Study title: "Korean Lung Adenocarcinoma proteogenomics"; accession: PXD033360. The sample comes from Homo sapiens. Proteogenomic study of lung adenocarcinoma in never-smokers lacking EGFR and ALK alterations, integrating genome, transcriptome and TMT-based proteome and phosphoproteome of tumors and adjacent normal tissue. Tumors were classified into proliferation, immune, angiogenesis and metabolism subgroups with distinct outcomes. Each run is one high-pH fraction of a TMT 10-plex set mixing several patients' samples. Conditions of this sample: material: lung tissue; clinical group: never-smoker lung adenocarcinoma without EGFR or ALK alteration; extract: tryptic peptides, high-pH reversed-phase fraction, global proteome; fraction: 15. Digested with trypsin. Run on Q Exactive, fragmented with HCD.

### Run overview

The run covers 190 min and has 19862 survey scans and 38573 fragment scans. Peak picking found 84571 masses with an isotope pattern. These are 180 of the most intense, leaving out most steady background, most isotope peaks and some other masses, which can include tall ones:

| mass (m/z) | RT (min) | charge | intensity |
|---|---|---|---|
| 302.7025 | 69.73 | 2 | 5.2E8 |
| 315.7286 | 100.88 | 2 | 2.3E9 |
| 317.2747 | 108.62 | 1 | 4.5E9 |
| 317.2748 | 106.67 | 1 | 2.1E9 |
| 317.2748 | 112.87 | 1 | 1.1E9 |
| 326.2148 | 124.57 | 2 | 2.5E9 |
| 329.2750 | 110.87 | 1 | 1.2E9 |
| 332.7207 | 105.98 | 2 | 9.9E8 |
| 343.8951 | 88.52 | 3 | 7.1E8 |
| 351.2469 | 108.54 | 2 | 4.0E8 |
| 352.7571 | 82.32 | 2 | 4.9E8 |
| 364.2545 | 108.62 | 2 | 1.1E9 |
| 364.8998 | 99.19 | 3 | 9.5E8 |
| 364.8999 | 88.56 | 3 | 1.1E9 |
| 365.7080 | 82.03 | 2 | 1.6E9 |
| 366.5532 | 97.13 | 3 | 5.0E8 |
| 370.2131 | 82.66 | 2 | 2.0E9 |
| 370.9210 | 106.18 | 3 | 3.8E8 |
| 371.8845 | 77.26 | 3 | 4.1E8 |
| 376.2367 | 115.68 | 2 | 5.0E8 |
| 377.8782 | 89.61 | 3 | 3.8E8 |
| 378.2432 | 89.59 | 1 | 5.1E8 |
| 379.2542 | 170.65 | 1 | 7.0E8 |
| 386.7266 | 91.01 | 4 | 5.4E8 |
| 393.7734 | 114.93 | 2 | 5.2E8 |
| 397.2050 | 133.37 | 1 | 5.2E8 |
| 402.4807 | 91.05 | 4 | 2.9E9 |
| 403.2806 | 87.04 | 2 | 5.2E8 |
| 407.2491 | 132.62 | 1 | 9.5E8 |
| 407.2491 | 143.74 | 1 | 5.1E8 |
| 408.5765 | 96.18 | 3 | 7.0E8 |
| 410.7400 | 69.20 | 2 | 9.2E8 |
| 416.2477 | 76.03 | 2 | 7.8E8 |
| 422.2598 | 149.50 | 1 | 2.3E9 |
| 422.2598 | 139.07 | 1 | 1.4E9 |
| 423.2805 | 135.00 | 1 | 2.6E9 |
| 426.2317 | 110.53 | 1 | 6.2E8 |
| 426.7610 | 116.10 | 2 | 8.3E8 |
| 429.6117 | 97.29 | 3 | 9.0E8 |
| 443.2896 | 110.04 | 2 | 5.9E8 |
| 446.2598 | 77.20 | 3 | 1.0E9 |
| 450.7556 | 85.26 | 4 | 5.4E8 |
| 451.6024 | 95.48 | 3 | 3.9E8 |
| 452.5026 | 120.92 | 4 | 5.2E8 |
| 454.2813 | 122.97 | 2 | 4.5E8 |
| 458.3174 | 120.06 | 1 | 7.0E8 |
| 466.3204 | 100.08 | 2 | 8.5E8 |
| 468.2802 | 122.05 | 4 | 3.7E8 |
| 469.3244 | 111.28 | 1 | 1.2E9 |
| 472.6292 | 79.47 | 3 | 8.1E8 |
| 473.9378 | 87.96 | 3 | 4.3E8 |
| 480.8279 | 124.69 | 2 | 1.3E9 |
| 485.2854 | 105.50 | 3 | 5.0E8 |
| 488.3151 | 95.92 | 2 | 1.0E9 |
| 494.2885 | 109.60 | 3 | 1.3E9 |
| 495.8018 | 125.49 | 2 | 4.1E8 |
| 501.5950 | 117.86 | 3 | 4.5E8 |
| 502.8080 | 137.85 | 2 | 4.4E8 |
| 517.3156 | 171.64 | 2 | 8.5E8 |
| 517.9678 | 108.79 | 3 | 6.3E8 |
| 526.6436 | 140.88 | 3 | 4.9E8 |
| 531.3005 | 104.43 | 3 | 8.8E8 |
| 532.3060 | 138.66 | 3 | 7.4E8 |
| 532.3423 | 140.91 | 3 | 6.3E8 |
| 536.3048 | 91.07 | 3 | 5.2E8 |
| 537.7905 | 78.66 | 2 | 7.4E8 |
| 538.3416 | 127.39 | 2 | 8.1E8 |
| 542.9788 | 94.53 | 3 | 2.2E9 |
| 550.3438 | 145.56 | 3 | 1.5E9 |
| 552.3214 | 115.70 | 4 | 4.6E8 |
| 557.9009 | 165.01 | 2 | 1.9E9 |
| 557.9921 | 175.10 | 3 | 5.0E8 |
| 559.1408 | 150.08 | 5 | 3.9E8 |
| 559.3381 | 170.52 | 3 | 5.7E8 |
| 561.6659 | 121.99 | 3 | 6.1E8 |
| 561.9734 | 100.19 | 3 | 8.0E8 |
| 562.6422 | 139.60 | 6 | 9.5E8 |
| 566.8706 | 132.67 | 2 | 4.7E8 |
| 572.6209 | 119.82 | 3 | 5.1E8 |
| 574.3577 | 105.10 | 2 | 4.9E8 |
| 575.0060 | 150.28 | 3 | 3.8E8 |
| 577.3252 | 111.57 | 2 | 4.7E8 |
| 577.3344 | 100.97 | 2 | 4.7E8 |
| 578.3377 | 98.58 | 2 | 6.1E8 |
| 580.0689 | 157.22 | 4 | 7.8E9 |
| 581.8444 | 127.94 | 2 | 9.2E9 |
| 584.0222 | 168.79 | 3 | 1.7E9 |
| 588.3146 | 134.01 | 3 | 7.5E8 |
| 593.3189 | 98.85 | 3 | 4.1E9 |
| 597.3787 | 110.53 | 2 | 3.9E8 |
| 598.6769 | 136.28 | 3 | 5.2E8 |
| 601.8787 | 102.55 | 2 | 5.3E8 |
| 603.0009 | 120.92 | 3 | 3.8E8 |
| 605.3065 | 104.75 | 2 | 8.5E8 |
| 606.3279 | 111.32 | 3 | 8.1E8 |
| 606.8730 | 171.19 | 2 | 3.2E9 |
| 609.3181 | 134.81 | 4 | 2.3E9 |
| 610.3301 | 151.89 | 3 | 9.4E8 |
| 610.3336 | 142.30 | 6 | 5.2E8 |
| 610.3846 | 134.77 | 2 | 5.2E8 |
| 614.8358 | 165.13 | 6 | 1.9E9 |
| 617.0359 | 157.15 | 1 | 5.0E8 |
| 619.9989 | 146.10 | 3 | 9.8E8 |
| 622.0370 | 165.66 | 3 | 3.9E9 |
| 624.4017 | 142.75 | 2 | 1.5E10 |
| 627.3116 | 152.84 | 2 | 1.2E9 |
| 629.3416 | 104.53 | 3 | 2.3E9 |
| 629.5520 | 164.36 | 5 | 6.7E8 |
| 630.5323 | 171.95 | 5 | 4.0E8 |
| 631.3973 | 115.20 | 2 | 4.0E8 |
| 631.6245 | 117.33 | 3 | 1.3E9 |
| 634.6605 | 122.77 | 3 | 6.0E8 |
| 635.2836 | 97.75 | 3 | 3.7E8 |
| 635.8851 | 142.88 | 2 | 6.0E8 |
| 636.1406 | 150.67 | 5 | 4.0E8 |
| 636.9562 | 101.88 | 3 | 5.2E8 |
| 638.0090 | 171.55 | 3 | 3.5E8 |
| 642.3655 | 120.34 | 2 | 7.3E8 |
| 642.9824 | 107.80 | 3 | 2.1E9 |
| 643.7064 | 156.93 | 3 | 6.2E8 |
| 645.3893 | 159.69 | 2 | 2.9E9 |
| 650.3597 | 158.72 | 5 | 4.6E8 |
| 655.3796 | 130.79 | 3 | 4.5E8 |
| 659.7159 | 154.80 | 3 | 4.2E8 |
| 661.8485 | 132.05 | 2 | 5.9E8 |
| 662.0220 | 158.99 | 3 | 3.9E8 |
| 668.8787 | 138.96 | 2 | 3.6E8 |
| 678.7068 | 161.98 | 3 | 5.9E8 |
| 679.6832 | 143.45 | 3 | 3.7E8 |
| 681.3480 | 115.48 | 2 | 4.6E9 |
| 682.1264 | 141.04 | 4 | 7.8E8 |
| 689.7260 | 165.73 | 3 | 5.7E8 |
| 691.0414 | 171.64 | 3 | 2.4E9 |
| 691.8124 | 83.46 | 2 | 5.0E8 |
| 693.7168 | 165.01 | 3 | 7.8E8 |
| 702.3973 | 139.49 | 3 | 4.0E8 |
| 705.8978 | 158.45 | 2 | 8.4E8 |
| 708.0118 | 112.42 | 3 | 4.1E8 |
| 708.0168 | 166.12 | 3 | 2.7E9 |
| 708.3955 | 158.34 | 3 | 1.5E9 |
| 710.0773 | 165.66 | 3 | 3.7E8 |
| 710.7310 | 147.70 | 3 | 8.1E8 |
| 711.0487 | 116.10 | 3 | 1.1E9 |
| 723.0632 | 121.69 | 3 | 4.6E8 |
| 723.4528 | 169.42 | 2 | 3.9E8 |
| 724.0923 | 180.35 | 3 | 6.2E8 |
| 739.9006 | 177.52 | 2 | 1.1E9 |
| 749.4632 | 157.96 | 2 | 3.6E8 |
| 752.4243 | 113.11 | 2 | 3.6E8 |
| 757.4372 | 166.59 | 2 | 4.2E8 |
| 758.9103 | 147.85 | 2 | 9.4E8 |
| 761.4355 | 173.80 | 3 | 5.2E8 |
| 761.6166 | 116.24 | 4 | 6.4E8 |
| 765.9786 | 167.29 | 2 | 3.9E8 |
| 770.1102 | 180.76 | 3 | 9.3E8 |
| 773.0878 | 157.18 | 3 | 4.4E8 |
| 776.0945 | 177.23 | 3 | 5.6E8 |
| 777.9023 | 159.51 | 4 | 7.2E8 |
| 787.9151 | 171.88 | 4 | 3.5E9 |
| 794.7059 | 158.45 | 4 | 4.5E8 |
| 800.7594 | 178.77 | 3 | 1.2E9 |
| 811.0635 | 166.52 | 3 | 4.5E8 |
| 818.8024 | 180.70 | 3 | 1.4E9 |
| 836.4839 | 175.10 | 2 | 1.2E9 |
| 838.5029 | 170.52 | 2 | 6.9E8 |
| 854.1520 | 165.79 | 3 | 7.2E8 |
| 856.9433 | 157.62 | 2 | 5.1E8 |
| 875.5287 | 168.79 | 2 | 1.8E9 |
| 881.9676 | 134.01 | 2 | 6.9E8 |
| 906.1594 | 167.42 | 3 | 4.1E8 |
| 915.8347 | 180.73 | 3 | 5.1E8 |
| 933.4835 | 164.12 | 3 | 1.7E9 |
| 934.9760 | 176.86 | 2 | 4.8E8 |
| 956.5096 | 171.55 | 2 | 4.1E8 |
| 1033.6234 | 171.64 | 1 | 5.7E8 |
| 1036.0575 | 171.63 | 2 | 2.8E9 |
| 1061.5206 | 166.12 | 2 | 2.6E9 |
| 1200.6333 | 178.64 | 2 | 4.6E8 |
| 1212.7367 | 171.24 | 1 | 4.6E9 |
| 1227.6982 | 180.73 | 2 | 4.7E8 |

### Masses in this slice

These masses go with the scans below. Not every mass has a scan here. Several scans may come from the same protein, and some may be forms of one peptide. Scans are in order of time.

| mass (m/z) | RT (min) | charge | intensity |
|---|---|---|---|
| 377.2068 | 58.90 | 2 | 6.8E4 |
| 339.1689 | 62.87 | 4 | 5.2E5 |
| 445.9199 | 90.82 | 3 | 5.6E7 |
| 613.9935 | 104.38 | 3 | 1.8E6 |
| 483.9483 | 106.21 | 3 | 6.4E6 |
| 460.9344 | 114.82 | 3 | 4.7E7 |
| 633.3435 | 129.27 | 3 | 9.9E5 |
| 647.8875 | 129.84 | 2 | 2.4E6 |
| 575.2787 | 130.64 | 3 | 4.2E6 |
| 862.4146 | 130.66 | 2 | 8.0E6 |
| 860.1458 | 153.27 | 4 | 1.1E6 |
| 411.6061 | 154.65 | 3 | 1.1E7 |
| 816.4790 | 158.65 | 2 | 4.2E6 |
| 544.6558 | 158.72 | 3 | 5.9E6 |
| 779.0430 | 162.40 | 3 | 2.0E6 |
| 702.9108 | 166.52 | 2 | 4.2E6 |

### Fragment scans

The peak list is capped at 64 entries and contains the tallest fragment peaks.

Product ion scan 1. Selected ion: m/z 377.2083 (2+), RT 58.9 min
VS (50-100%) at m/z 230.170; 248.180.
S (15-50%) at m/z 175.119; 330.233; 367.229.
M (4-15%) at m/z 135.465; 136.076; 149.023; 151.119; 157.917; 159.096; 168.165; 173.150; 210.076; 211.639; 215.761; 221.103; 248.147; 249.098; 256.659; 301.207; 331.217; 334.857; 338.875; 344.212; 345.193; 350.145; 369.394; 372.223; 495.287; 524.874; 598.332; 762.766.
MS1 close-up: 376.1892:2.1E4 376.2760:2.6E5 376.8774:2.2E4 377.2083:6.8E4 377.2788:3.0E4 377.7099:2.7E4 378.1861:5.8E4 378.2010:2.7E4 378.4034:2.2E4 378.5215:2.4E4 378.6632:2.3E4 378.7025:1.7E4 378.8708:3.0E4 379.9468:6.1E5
Identified fragments: nothing assigned
Call: not identified

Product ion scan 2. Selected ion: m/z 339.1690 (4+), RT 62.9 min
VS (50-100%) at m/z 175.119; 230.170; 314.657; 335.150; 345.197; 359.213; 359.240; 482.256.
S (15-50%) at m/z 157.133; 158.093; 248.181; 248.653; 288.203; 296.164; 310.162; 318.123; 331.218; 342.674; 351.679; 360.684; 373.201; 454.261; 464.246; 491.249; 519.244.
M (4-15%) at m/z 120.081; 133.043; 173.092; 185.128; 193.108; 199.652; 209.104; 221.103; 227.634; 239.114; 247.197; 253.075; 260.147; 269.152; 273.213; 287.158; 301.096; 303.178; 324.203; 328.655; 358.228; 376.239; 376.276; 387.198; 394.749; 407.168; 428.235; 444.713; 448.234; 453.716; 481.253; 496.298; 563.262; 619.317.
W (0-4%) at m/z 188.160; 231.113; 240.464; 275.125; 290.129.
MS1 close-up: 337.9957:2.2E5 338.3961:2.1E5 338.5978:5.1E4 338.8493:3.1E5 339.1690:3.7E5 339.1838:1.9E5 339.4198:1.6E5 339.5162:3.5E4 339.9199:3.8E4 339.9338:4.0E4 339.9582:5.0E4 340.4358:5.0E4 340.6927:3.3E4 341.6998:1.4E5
Identified fragments: y(1) (175.119) | y(2) (335.150) | y(3) (448.234) | y(4) (563.262) | b(1) (345.197) | b(2) (482.256) | b(3) (619.317) | b(3) 2+ (310.162) | b(4) 2+ (360.684) | b(6) 2+ (453.716) | y(1)-NH3 (158.093) | y(2)-NH3 (318.123) | b(2)-H2O (464.246) | b(4)-H2O 2+ (351.679) | b(5)-H2O 2+ (387.198) | b(6)-H2O 2+ (444.713) | a(2) (454.261) | int. TA (173.092) | int. HT-H2O (221.103) | int. HT (239.114) | int. HH (275.125) | Imm-C(cam) (133.043) | whole tag (230.170)
Call: (tmt)-DHHTADLC(cam)R (confident)
Source protein: Protein-glutamine gamma-glutamyltransferase 2 (TGM2, P21980)

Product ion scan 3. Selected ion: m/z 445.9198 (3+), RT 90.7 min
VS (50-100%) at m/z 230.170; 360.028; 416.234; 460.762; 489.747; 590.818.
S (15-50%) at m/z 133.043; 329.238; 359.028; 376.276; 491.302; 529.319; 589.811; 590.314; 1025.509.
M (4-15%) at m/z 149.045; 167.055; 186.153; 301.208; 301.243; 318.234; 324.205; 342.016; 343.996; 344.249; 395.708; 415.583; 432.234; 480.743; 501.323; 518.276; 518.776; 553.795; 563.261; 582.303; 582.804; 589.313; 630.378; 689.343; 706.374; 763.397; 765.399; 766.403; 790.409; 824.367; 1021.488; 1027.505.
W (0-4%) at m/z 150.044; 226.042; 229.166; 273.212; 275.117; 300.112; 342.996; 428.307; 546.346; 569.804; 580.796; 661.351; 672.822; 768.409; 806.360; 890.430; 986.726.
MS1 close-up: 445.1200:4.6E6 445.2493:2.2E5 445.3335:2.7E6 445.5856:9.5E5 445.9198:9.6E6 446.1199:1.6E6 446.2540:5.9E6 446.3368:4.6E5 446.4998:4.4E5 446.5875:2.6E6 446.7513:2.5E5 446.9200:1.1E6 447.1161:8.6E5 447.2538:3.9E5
Identified fragments: y(1) (376.276) | y(2) (491.302) | y(3) 2+ (324.205) | y(5) 2+ (460.762) | y(6) 2+ (518.276) | b(1) (301.208) | b(2) (416.234) | b(3) (529.319) | b(4) (689.343) | b(6) 2+ (480.743) | y(3)-NH3 (630.378) | y(4)-NH3 (790.409) | y(4)-NH3 2+ (395.708) | a(1) (273.212) | a(3) (501.323) | a(4) (661.351) | Imm-C(cam) (133.043) | whole tag (230.170) | y(6) 2+ isotope (518.776)
Call: (tmt)-ADLC(cam)RDK(tmt) (confident)
Source protein: Microfibrillar-associated protein 2 (MFAP2, P55001)

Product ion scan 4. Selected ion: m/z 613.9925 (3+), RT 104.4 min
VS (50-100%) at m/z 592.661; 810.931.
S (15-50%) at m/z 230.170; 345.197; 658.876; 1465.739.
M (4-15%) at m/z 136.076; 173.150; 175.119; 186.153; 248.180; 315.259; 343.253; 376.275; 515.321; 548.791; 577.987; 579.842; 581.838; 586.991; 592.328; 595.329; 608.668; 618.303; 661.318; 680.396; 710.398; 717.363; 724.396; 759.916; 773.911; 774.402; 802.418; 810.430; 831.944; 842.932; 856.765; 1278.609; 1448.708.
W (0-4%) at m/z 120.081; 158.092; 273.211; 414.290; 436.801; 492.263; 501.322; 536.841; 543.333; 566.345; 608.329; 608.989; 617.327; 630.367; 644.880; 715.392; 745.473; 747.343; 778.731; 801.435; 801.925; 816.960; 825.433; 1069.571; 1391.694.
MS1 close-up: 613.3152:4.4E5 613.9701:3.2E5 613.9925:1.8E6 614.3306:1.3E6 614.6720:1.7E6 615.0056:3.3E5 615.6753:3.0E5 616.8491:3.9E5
Identified fragments: y(1) (175.119) | b(1) (343.253) | b(2) (414.290) | b(3) (543.333) | b(5) 2+ (515.321) | b(6) 2+ (579.842) | b(7) 2+ (630.367) | b(8) 2+ (658.876) | b(9) 2+ (724.396) | b(10) 2+ (759.916) | y(1)-NH3 (158.092) | y(6)-CH4SO (618.303) | y(7)-CH4SO (747.343) | b(9)-H2O 2+ (715.392) | a(1) (315.259) | parent-CH4SO 3+ (592.661) | whole tag (230.170)
Call: (tmt)-LAEK(tmt)EETGMAM(ox)R (likely); or (tmt)-LAEK(tmt)EETGM(ox)AMR (unlikely)
Source protein: Protein-glutamine gamma-glutamyltransferase 2 (TGM2, P21980)

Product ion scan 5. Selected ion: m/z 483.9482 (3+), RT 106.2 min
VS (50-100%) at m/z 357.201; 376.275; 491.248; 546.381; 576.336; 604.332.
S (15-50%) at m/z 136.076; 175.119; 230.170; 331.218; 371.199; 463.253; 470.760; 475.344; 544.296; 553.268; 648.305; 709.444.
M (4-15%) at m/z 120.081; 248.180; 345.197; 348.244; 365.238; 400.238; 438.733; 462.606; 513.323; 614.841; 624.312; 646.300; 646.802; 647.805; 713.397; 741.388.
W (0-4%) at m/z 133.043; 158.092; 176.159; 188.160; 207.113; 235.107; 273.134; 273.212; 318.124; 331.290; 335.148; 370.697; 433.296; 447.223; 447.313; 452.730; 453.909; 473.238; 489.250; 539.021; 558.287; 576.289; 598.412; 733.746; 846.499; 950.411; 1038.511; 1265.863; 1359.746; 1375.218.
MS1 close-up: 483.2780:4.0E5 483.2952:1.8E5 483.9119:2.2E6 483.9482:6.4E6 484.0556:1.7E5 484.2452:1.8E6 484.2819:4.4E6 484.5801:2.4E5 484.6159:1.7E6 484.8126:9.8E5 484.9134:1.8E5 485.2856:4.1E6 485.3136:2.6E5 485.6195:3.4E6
Identified fragments: y(1) (376.275) | y(2) (475.344) | y(3) (546.381) | y(4) (709.444) | y(5) (846.499) | b(1) (331.218) | b(2) (491.248) | b(3) (604.332) | b(4) (741.388) | b(4) 2+ (371.199) | b(5) 2+ (452.730) | b(2)-H2O (473.238) | a(2) (463.253) | a(3) (576.336) | a(4) (713.397) | int. YA-CO (207.113) | int. YA (235.107) | Imm-C(cam) (133.043) | Imm-Y (136.076) | whole tag (230.170)
Call: (tmt)-TC(cam)LHYAVK(tmt) (confident)
Source protein: Ankyrin repeat domain-containing protein 22 (ANKRD22, Q5VYY1)

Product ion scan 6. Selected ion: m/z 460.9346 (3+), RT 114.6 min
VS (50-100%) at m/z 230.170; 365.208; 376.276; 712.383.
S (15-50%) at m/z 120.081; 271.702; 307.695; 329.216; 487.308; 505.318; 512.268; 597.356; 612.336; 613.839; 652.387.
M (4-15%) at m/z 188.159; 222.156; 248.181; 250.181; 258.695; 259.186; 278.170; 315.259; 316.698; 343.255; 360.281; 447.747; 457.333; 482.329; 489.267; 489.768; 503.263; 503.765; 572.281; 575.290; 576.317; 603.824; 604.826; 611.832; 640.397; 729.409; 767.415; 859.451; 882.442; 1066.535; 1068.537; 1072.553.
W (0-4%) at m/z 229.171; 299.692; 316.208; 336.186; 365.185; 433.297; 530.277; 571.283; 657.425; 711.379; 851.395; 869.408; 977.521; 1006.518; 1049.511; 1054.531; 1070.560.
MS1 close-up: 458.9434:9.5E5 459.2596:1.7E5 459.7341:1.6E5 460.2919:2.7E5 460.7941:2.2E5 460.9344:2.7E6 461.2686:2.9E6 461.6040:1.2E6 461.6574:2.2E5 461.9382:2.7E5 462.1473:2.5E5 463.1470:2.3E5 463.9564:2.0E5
Identified fragments: y(1) (376.276) | y(2) (505.318) | y(3) (652.387) | y(4) (767.415) | y(5) (882.442) | b(1) (343.255) | b(2) 2+ (250.181) | b(3) 2+ (307.695) | b(4) (729.409) | b(4) 2+ (365.208) | b(6) 2+ (503.263) | y(2)-H2O (487.308) | b(2)-NH3 (482.329) | b(3)-NH3 (597.356) | b(4)-NH3 (712.383) | b(5)-NH3 (859.451) | a(1) (315.259) | Imm-F (120.081) | whole tag (230.170) | b(6) 2+ isotope (503.765)
Call: (tmt)-LRDDFEK(tmt) (confident)
Source protein: Thyroid hormone receptor-associated protein 3 (THRAP3, Q9Y2W1)

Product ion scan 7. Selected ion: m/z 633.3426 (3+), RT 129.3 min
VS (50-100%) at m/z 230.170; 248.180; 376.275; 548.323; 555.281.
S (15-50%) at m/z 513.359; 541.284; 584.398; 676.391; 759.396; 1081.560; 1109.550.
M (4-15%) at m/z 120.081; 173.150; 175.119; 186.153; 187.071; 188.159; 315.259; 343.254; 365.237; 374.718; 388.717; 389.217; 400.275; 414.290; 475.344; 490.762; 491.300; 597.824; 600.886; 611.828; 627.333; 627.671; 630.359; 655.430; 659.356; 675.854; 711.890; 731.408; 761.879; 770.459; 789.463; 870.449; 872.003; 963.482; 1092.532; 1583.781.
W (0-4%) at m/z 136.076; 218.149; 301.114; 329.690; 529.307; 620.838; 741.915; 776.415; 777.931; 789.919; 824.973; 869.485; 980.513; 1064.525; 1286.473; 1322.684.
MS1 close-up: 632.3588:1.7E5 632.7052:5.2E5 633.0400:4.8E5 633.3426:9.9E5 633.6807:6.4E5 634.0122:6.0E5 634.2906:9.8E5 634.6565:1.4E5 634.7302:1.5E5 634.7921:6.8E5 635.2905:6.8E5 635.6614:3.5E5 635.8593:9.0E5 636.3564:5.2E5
Identified fragments: y(1) (376.275) | y(2) (491.300) | y(3) (548.323) | y(4) (676.391) | y(5) (789.463) | b(4) (776.415) | b(4) 2+ (388.717) | b(6) (980.513) | b(6) 2+ (490.762) | b(7) (1109.550) | b(7) 2+ (555.281) | b(8) 2+ (611.828) | b(9) 2+ (675.854) | b(11) 2+ (761.879) | y(4)-NH3 (659.356) | y(4)-H2O 2+ (329.690) | b(3)-NH3 (630.359) | b(4)-NH3 (759.396) | b(6)-NH3 (963.482) | b(7)-NH3 (1092.532) | a(7) (1081.560) | parent-H2O 3+ (627.333) | parent-NH3 3+ (627.671) | int. GE (187.071) | int. QGD (301.114) | Imm-F (120.081) | whole tag (230.170)
Call: (tmt)-FRNEFGEIQGDK(tmt) (confident)
Source protein: Protein-glutamine gamma-glutamyltransferase 2 (TGM2, P21980)

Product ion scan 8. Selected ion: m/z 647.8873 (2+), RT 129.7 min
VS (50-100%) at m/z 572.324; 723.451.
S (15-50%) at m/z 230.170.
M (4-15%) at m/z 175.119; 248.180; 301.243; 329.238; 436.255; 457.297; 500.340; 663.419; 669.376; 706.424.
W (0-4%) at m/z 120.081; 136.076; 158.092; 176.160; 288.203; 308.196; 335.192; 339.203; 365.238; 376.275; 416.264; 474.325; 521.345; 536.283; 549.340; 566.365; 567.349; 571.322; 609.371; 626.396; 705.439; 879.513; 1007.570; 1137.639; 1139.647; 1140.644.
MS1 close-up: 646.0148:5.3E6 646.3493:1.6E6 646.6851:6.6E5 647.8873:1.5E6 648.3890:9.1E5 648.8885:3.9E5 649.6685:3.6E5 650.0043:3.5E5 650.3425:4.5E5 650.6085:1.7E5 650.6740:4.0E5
Identified fragments: y(1) (175.119) | y(2) (288.203) | y(3) (416.264) | y(5) (626.396) | y(6) (723.451) | b(1) (329.238) | b(2) (457.297) | b(3) (572.324) | b(4) (669.376) | b(6) (879.513) | b(7) (1007.570) | y(1)-NH3 (158.092) | y(5)-NH3 (609.371) | y(6)-NH3 (706.424) | a(1) (301.243) | int. PPL (308.196) | int. PLQ (339.203) | int. PPLQ (436.255) | int. PPLQL (549.340) | whole tag (230.170)
Call: (tmt)-VQDPPLQLR (confident)
Source protein: Glucocorticoid modulatory element-binding protein 2 (GMEB2, Q9UKD1)

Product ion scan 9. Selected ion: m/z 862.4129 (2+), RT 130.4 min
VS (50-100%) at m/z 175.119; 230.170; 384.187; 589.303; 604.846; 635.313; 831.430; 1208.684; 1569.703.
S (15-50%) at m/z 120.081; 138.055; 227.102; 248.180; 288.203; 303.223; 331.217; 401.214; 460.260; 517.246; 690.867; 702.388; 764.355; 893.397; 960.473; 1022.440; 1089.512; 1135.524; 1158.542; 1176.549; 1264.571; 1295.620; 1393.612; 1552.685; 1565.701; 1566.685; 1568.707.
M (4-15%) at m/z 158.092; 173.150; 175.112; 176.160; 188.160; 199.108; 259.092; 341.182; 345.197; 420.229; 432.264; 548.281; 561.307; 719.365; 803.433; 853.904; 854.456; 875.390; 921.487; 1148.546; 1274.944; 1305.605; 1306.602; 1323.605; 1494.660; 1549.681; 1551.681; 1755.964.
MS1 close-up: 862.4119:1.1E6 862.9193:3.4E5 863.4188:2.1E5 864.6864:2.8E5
Identified fragments: y(1) (175.119) | y(3) (401.214) | y(4) (548.281) | y(5) (635.313) | y(6) (764.355) | y(7) (893.397) | y(8) (1022.440) | y(9) (1135.524) | y(10) (1264.571) | y(11) (1393.612) | b(1) (331.217) | b(2) (460.260) | b(3) (589.303) | b(4) (702.388) | b(5) (831.430) | b(6) (960.473) | b(7) (1089.512) | b(8) (1176.549) | b(9) (1323.605) | y(1)-NH3 (158.092) | y(3)-NH3 (384.187) | y(7)-H2O (875.390) | b(8)-H2O (1158.542) | b(9)-H2O (1305.605) | a(1) (303.223) | a(2) (432.264) | a(3) (561.307) | a(5) (803.433) | a(8) (1148.546) | a(9) (1295.620) | parent-NH3 2+ (853.904) | int. PE-CO (199.108) | int. PE (227.102) | int. EE (259.092) | Imm-F (120.081) | whole tag (230.170) | b(9)-H2O isotope (1306.602)
Call: (tmt)-TEELEEESFPER (confident)
Source protein: Thyroid hormone receptor-associated protein 3 (THRAP3, Q9Y2W1)

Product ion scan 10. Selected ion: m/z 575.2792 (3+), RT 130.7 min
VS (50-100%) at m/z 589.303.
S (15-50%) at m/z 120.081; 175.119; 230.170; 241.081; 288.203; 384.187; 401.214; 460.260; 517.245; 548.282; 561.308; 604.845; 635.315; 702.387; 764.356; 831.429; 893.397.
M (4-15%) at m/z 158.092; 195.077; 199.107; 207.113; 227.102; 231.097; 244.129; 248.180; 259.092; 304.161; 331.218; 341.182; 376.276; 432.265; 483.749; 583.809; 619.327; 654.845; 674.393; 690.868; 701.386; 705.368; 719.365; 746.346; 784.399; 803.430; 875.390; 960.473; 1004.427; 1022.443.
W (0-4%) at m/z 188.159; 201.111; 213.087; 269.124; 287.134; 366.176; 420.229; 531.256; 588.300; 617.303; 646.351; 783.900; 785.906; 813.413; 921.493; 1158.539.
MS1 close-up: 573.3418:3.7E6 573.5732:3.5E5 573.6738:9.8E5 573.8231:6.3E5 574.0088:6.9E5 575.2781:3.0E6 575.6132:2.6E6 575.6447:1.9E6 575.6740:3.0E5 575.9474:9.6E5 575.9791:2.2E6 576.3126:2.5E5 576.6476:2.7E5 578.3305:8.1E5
Same neutral mass as scan 9, at another charge and at about the same time. Recurring here: that scan's b(6), y(1), y(3), y(4), y(5), y(6), y(7) and y(8).
Identified fragments: y(1) (175.119) | y(2) (304.161) | y(3) (401.214) | y(3) 2+ (201.111) | y(4) (548.282) | y(5) (635.315) | y(6) (764.356) | y(7) (893.397) | y(8) (1022.443) | b(1) (331.218) | b(2) (460.260) | b(3) (589.303) | b(4) (702.387) | b(5) (831.429) | b(6) (960.473) | y(1)-NH3 (158.092) | y(2)-NH3 (287.134) | y(3)-NH3 (384.187) | y(4)-NH3 (531.256) | y(5)-H2O (617.303) | y(6)-H2O (746.346) | y(7)-H2O (875.390) | y(8)-H2O (1004.427) | b(5)-H2O (813.413) | b(8)-H2O (1158.539) | a(2) (432.265) | a(3) (561.308) | a(4) (674.393) | a(5) (803.430) | int. PE-CO (199.107) | int. PE (227.102) | int. EE-CO (231.097) | int. EE-H2O (241.081) | int. EE (259.092) | Imm-F (120.081) | whole tag (230.170)
Call: (tmt)-TEELEEESFPER (confident)
Source protein: Thyroid hormone receptor-associated protein 3 (THRAP3, Q9Y2W1)

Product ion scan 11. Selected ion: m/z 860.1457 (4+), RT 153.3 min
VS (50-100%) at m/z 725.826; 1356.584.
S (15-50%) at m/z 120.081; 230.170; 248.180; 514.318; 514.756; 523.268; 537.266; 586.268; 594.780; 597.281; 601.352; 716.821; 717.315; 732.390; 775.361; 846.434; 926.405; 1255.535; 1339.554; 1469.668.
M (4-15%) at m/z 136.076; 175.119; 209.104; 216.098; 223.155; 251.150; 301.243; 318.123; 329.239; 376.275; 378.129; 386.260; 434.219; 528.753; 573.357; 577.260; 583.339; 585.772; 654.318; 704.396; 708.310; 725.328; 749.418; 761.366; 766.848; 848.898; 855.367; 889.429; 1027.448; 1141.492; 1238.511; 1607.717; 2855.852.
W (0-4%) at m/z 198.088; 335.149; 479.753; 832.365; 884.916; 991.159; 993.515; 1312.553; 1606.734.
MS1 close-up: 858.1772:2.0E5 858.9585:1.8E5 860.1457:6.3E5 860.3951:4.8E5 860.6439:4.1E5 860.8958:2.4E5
Identified fragments: y(1) (175.119) | y(2) (335.149) | y(3) (434.219) | y(4) (597.281) | y(6) (855.367) | y(7) (926.405) | y(8) (1027.448) | y(9) (1141.492) | y(10) (1255.535) | y(11) (1356.584) | y(12) (1469.668) | y(13) (1606.734) | b(1) (329.239) | b(2) (386.260) | b(3) (514.318) | b(4) (601.352) | b(5) (732.390) | b(6) (846.434) | y(2)-NH3 (318.123) | y(5)-H2O (708.310) | y(10)-NH3 (1238.511) | y(11)-NH3 (1339.554) | b(4)-H2O (583.339) | a(1) (301.243) | a(4) (573.357) | a(5) (704.396) | int. QS-H2O (198.088) | int. AH (209.104) | int. QS (216.098) | int. HI-CO (223.155) | int. HI (251.150) | int. DFD (378.129) | Imm-F (120.081) | Imm-Y (136.076) | whole tag (230.170)
Call: (tmt)-VGQSMNM(ox)GSDFDVFAHITNNTAEEYVC(cam)R (probable)
Source protein: Protein-glutamine gamma-glutamyltransferase 2 (TGM2, P21980)

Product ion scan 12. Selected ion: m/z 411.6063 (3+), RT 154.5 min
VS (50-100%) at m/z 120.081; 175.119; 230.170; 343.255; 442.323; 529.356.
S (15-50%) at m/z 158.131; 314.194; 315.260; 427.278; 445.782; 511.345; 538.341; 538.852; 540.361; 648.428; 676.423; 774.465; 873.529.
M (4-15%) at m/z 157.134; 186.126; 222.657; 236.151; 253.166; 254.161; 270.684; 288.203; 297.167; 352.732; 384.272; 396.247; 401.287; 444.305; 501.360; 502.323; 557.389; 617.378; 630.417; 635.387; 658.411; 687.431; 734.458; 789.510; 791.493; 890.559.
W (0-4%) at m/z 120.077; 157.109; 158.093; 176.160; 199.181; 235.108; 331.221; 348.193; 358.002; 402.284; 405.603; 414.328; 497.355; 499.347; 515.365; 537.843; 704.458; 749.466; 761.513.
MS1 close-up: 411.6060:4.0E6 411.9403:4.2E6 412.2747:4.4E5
Identified fragments: y(1) (175.119) | y(2) (331.221) | y(3) (444.305) | y(3) 2+ (222.657) | y(4) (557.389) | y(5) (704.458) | y(5) 2+ (352.732) | y(6) (791.493) | y(6) 2+ (396.247) | y(7) (890.559) | y(7) 2+ (445.782) | b(1) (343.255) | b(2) (442.323) | b(3) (529.356) | b(4) (676.423) | b(5) (789.510) | y(1)-H2O (157.109) | y(1)-NH3 (158.093) | y(2)-NH3 (314.194) | y(3)-NH3 (427.278) | y(4)-NH3 (540.361) | y(4)-NH3 2+ (270.684) | y(5)-NH3 (687.431) | y(6)-NH3 (774.465) | y(7)-NH3 (873.529) | b(3)-H2O (511.345) | b(4)-H2O (658.411) | a(1) (315.260) | a(2) (414.328) | a(3) (501.360) | a(4) (648.428) | a(5) (761.513) | parent-H2O 3+ (405.603) | int. SF (235.108) | int. SFL (348.193) | Imm-F (120.081) | whole tag (230.170)
Call: (tmt)-IVSFLLRR (confident)
Source protein: Ankyrin repeat domain-containing protein 22 (ANKRD22, Q5VYY1)

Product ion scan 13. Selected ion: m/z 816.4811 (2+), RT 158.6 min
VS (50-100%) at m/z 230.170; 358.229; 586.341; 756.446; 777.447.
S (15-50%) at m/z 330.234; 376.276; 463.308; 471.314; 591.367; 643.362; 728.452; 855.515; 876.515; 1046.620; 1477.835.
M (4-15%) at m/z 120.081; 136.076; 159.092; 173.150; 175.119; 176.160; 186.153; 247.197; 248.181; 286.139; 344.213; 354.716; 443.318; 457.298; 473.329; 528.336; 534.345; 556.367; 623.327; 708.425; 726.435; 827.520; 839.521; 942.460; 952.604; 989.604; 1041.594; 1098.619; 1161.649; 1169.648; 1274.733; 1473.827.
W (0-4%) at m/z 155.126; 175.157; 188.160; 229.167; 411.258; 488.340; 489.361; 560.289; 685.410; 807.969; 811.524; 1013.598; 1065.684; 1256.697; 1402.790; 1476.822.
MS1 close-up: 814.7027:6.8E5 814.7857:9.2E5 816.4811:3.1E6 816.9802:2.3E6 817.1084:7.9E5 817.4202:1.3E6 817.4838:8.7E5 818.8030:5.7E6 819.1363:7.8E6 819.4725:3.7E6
Identified fragments: y(1) (376.276) | y(2) (463.308) | y(3) (534.345) | y(4) (591.367) | y(5) (777.447) | y(6) (876.515) | y(7) (989.604) | y(8) (1046.620) | y(9) (1161.649) | y(10) (1274.733) | b(1) (358.229) | b(2) (471.314) | b(3) (586.341) | b(4) (643.362) | b(5) (756.446) | b(6) (855.515) | b(7) (1041.594) | b(8) (1098.619) | b(9) (1169.648) | b(10) (1256.697) | a(1) (330.234) | a(2) (443.318) | a(5) (728.452) | a(6) (827.520) | a(7) (1013.598) | parent-NH3 2+ (807.969) | int. LDG (286.139) | Imm-W (159.092) | whole tag (230.170)
Call: (tmt)-QLDGLVWGASK(tmt) (confident)
Source protein: Elongation factor 1-delta (EEF1D, P29692)

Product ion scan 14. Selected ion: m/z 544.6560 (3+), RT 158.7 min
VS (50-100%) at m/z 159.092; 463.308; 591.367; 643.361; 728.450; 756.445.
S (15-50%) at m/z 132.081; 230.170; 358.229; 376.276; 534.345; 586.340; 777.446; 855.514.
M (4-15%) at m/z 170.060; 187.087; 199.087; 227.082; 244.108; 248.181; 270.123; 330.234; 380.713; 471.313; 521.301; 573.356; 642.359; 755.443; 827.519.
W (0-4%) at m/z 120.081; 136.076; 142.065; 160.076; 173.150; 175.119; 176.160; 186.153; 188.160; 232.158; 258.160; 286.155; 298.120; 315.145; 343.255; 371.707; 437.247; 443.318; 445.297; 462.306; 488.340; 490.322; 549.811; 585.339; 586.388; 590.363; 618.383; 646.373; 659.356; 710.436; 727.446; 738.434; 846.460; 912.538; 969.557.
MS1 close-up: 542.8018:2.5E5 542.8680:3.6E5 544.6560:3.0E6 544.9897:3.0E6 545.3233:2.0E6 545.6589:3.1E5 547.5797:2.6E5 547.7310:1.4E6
Same neutral mass as scan 13, at another charge and at about the same time. Recurring here: scan 13's b(4), b(5), b(6), y(1), y(2), y(3), y(4) and y(5).
Identified fragments: y(1) (376.276) | y(2) (463.308) | y(2) 2+ (232.158) | y(3) (534.345) | y(4) (591.367) | y(5) (777.446) | b(1) (358.229) | b(2) (471.313) | b(3) (586.340) | b(4) (643.361) | b(5) (756.445) | b(6) (855.514) | y(2)-H2O (445.297) | y(4)-H2O (573.356) | y(5)-NH3 2+ (380.713) | b(5)-H2O (738.434) | a(1) (330.234) | a(2) (443.318) | a(5) (728.450) | a(6) (827.519) | int. WG (244.108) | int. VW-CO (258.160) | int. VW (286.155) | int. WGA (315.145) | Imm-W (159.092) | whole tag (230.170)
Call: (tmt)-QLDGLVWGASK(tmt) (confident)
Source protein: Elongation factor 1-delta (EEF1D, P29692)

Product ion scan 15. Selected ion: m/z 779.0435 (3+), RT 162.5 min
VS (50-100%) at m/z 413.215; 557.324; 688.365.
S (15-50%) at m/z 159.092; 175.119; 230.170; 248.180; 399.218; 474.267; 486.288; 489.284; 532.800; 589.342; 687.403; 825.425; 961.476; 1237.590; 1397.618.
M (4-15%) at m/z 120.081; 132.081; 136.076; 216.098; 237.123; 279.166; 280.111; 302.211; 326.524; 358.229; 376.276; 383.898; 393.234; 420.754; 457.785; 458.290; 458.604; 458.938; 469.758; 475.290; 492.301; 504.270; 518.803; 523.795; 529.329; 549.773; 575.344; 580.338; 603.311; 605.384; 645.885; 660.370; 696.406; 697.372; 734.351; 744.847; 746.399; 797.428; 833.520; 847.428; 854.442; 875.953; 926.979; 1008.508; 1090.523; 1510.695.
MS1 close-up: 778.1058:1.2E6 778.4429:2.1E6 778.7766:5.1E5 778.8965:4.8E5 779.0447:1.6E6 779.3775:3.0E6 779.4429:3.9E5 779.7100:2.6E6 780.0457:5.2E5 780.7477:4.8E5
Identified fragments: y(1) (175.119) | y(4) (474.267) | y(5) (603.311) | y(6) (734.351) | y(7) (847.428) | y(8) (961.476) | y(9) (1090.523) | y(10) (1237.590) | y(11) (1397.618) | y(12) (1510.695) | b(1) (358.229) | b(2) (486.288) | b(3) (557.324) | b(4) (688.365) | b(5) (825.425) | b(5) 2+ (413.215) | b(6) 2+ (469.758) | b(7) 2+ (549.773) | b(10) 2+ (744.847) | a(2) (458.290) | a(3) (529.329) | a(4) (660.370) | a(5) (797.428) | Imm-F (120.081) | whole tag (230.170)
Call: (tmt)-QQAMHLC(cam)FENLMEGIER (confident)
Source protein: Exportin-7 (XPO7, Q9UIA9)

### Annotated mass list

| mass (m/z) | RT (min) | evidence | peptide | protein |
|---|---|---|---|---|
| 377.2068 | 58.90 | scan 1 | not assigned | - |
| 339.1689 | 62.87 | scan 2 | (tmt)-DHHTADLC(cam)R | TGM2 |
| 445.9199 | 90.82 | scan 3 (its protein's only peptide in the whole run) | (tmt)-ADLC(cam)RDK(tmt) | MFAP2 (rests on one peptide) |
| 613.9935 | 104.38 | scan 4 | (tmt)-LAEK(tmt)EETGMAM(ox)R (site uncertain) | TGM2 |
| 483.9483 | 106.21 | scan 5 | (tmt)-TC(cam)LHYAVK(tmt) | ANKRD22 |
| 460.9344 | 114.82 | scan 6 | (tmt)-LRDDFEK(tmt) | THRAP3 |
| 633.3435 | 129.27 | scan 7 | (tmt)-FRNEFGEIQGDK(tmt) | TGM2 |
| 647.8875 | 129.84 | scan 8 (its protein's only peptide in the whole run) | (tmt)-VQDPPLQLR | GMEB2 (rests on one peptide) |
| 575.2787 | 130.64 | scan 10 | (tmt)-TEELEEESFPER | THRAP3 |
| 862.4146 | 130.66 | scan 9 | (tmt)-TEELEEESFPER | THRAP3 |
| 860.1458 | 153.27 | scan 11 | (tmt)-VGQSMNM(ox)GSDFDVFAHITNNTAEEYVC(cam)R | TGM2 |
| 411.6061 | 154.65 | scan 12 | (tmt)-IVSFLLRR | ANKRD22 |
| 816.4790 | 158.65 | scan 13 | (tmt)-QLDGLVWGASK(tmt) | EEF1D |
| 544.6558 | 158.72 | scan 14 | (tmt)-QLDGLVWGASK(tmt) | EEF1D |
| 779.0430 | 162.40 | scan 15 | (tmt)-QQAMHLC(cam)FENLMEGIER | XPO7 |
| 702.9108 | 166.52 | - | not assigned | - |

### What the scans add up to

- Scans 2, 4, 7 and 11: 4 peptides of Protein-glutamine gamma-glutamyltransferase 2 (TGM2, P21980). These scans cover residues 20-28, 316-327, 465-476 and 479-506 of its 687 residues.
- Scans 5 and 12: 2 peptides of Ankyrin repeat domain-containing protein 22 (ANKRD22, Q5VYY1). These scans cover residues 55-62 and 75-82 of its 191 residues.
- Scans 6, 9 and 10: 2 peptides of Thyroid hormone receptor-associated protein 3 (THRAP3, Q9Y2W1). These scans cover residues 414-420 and 487-498 of its 955 residues.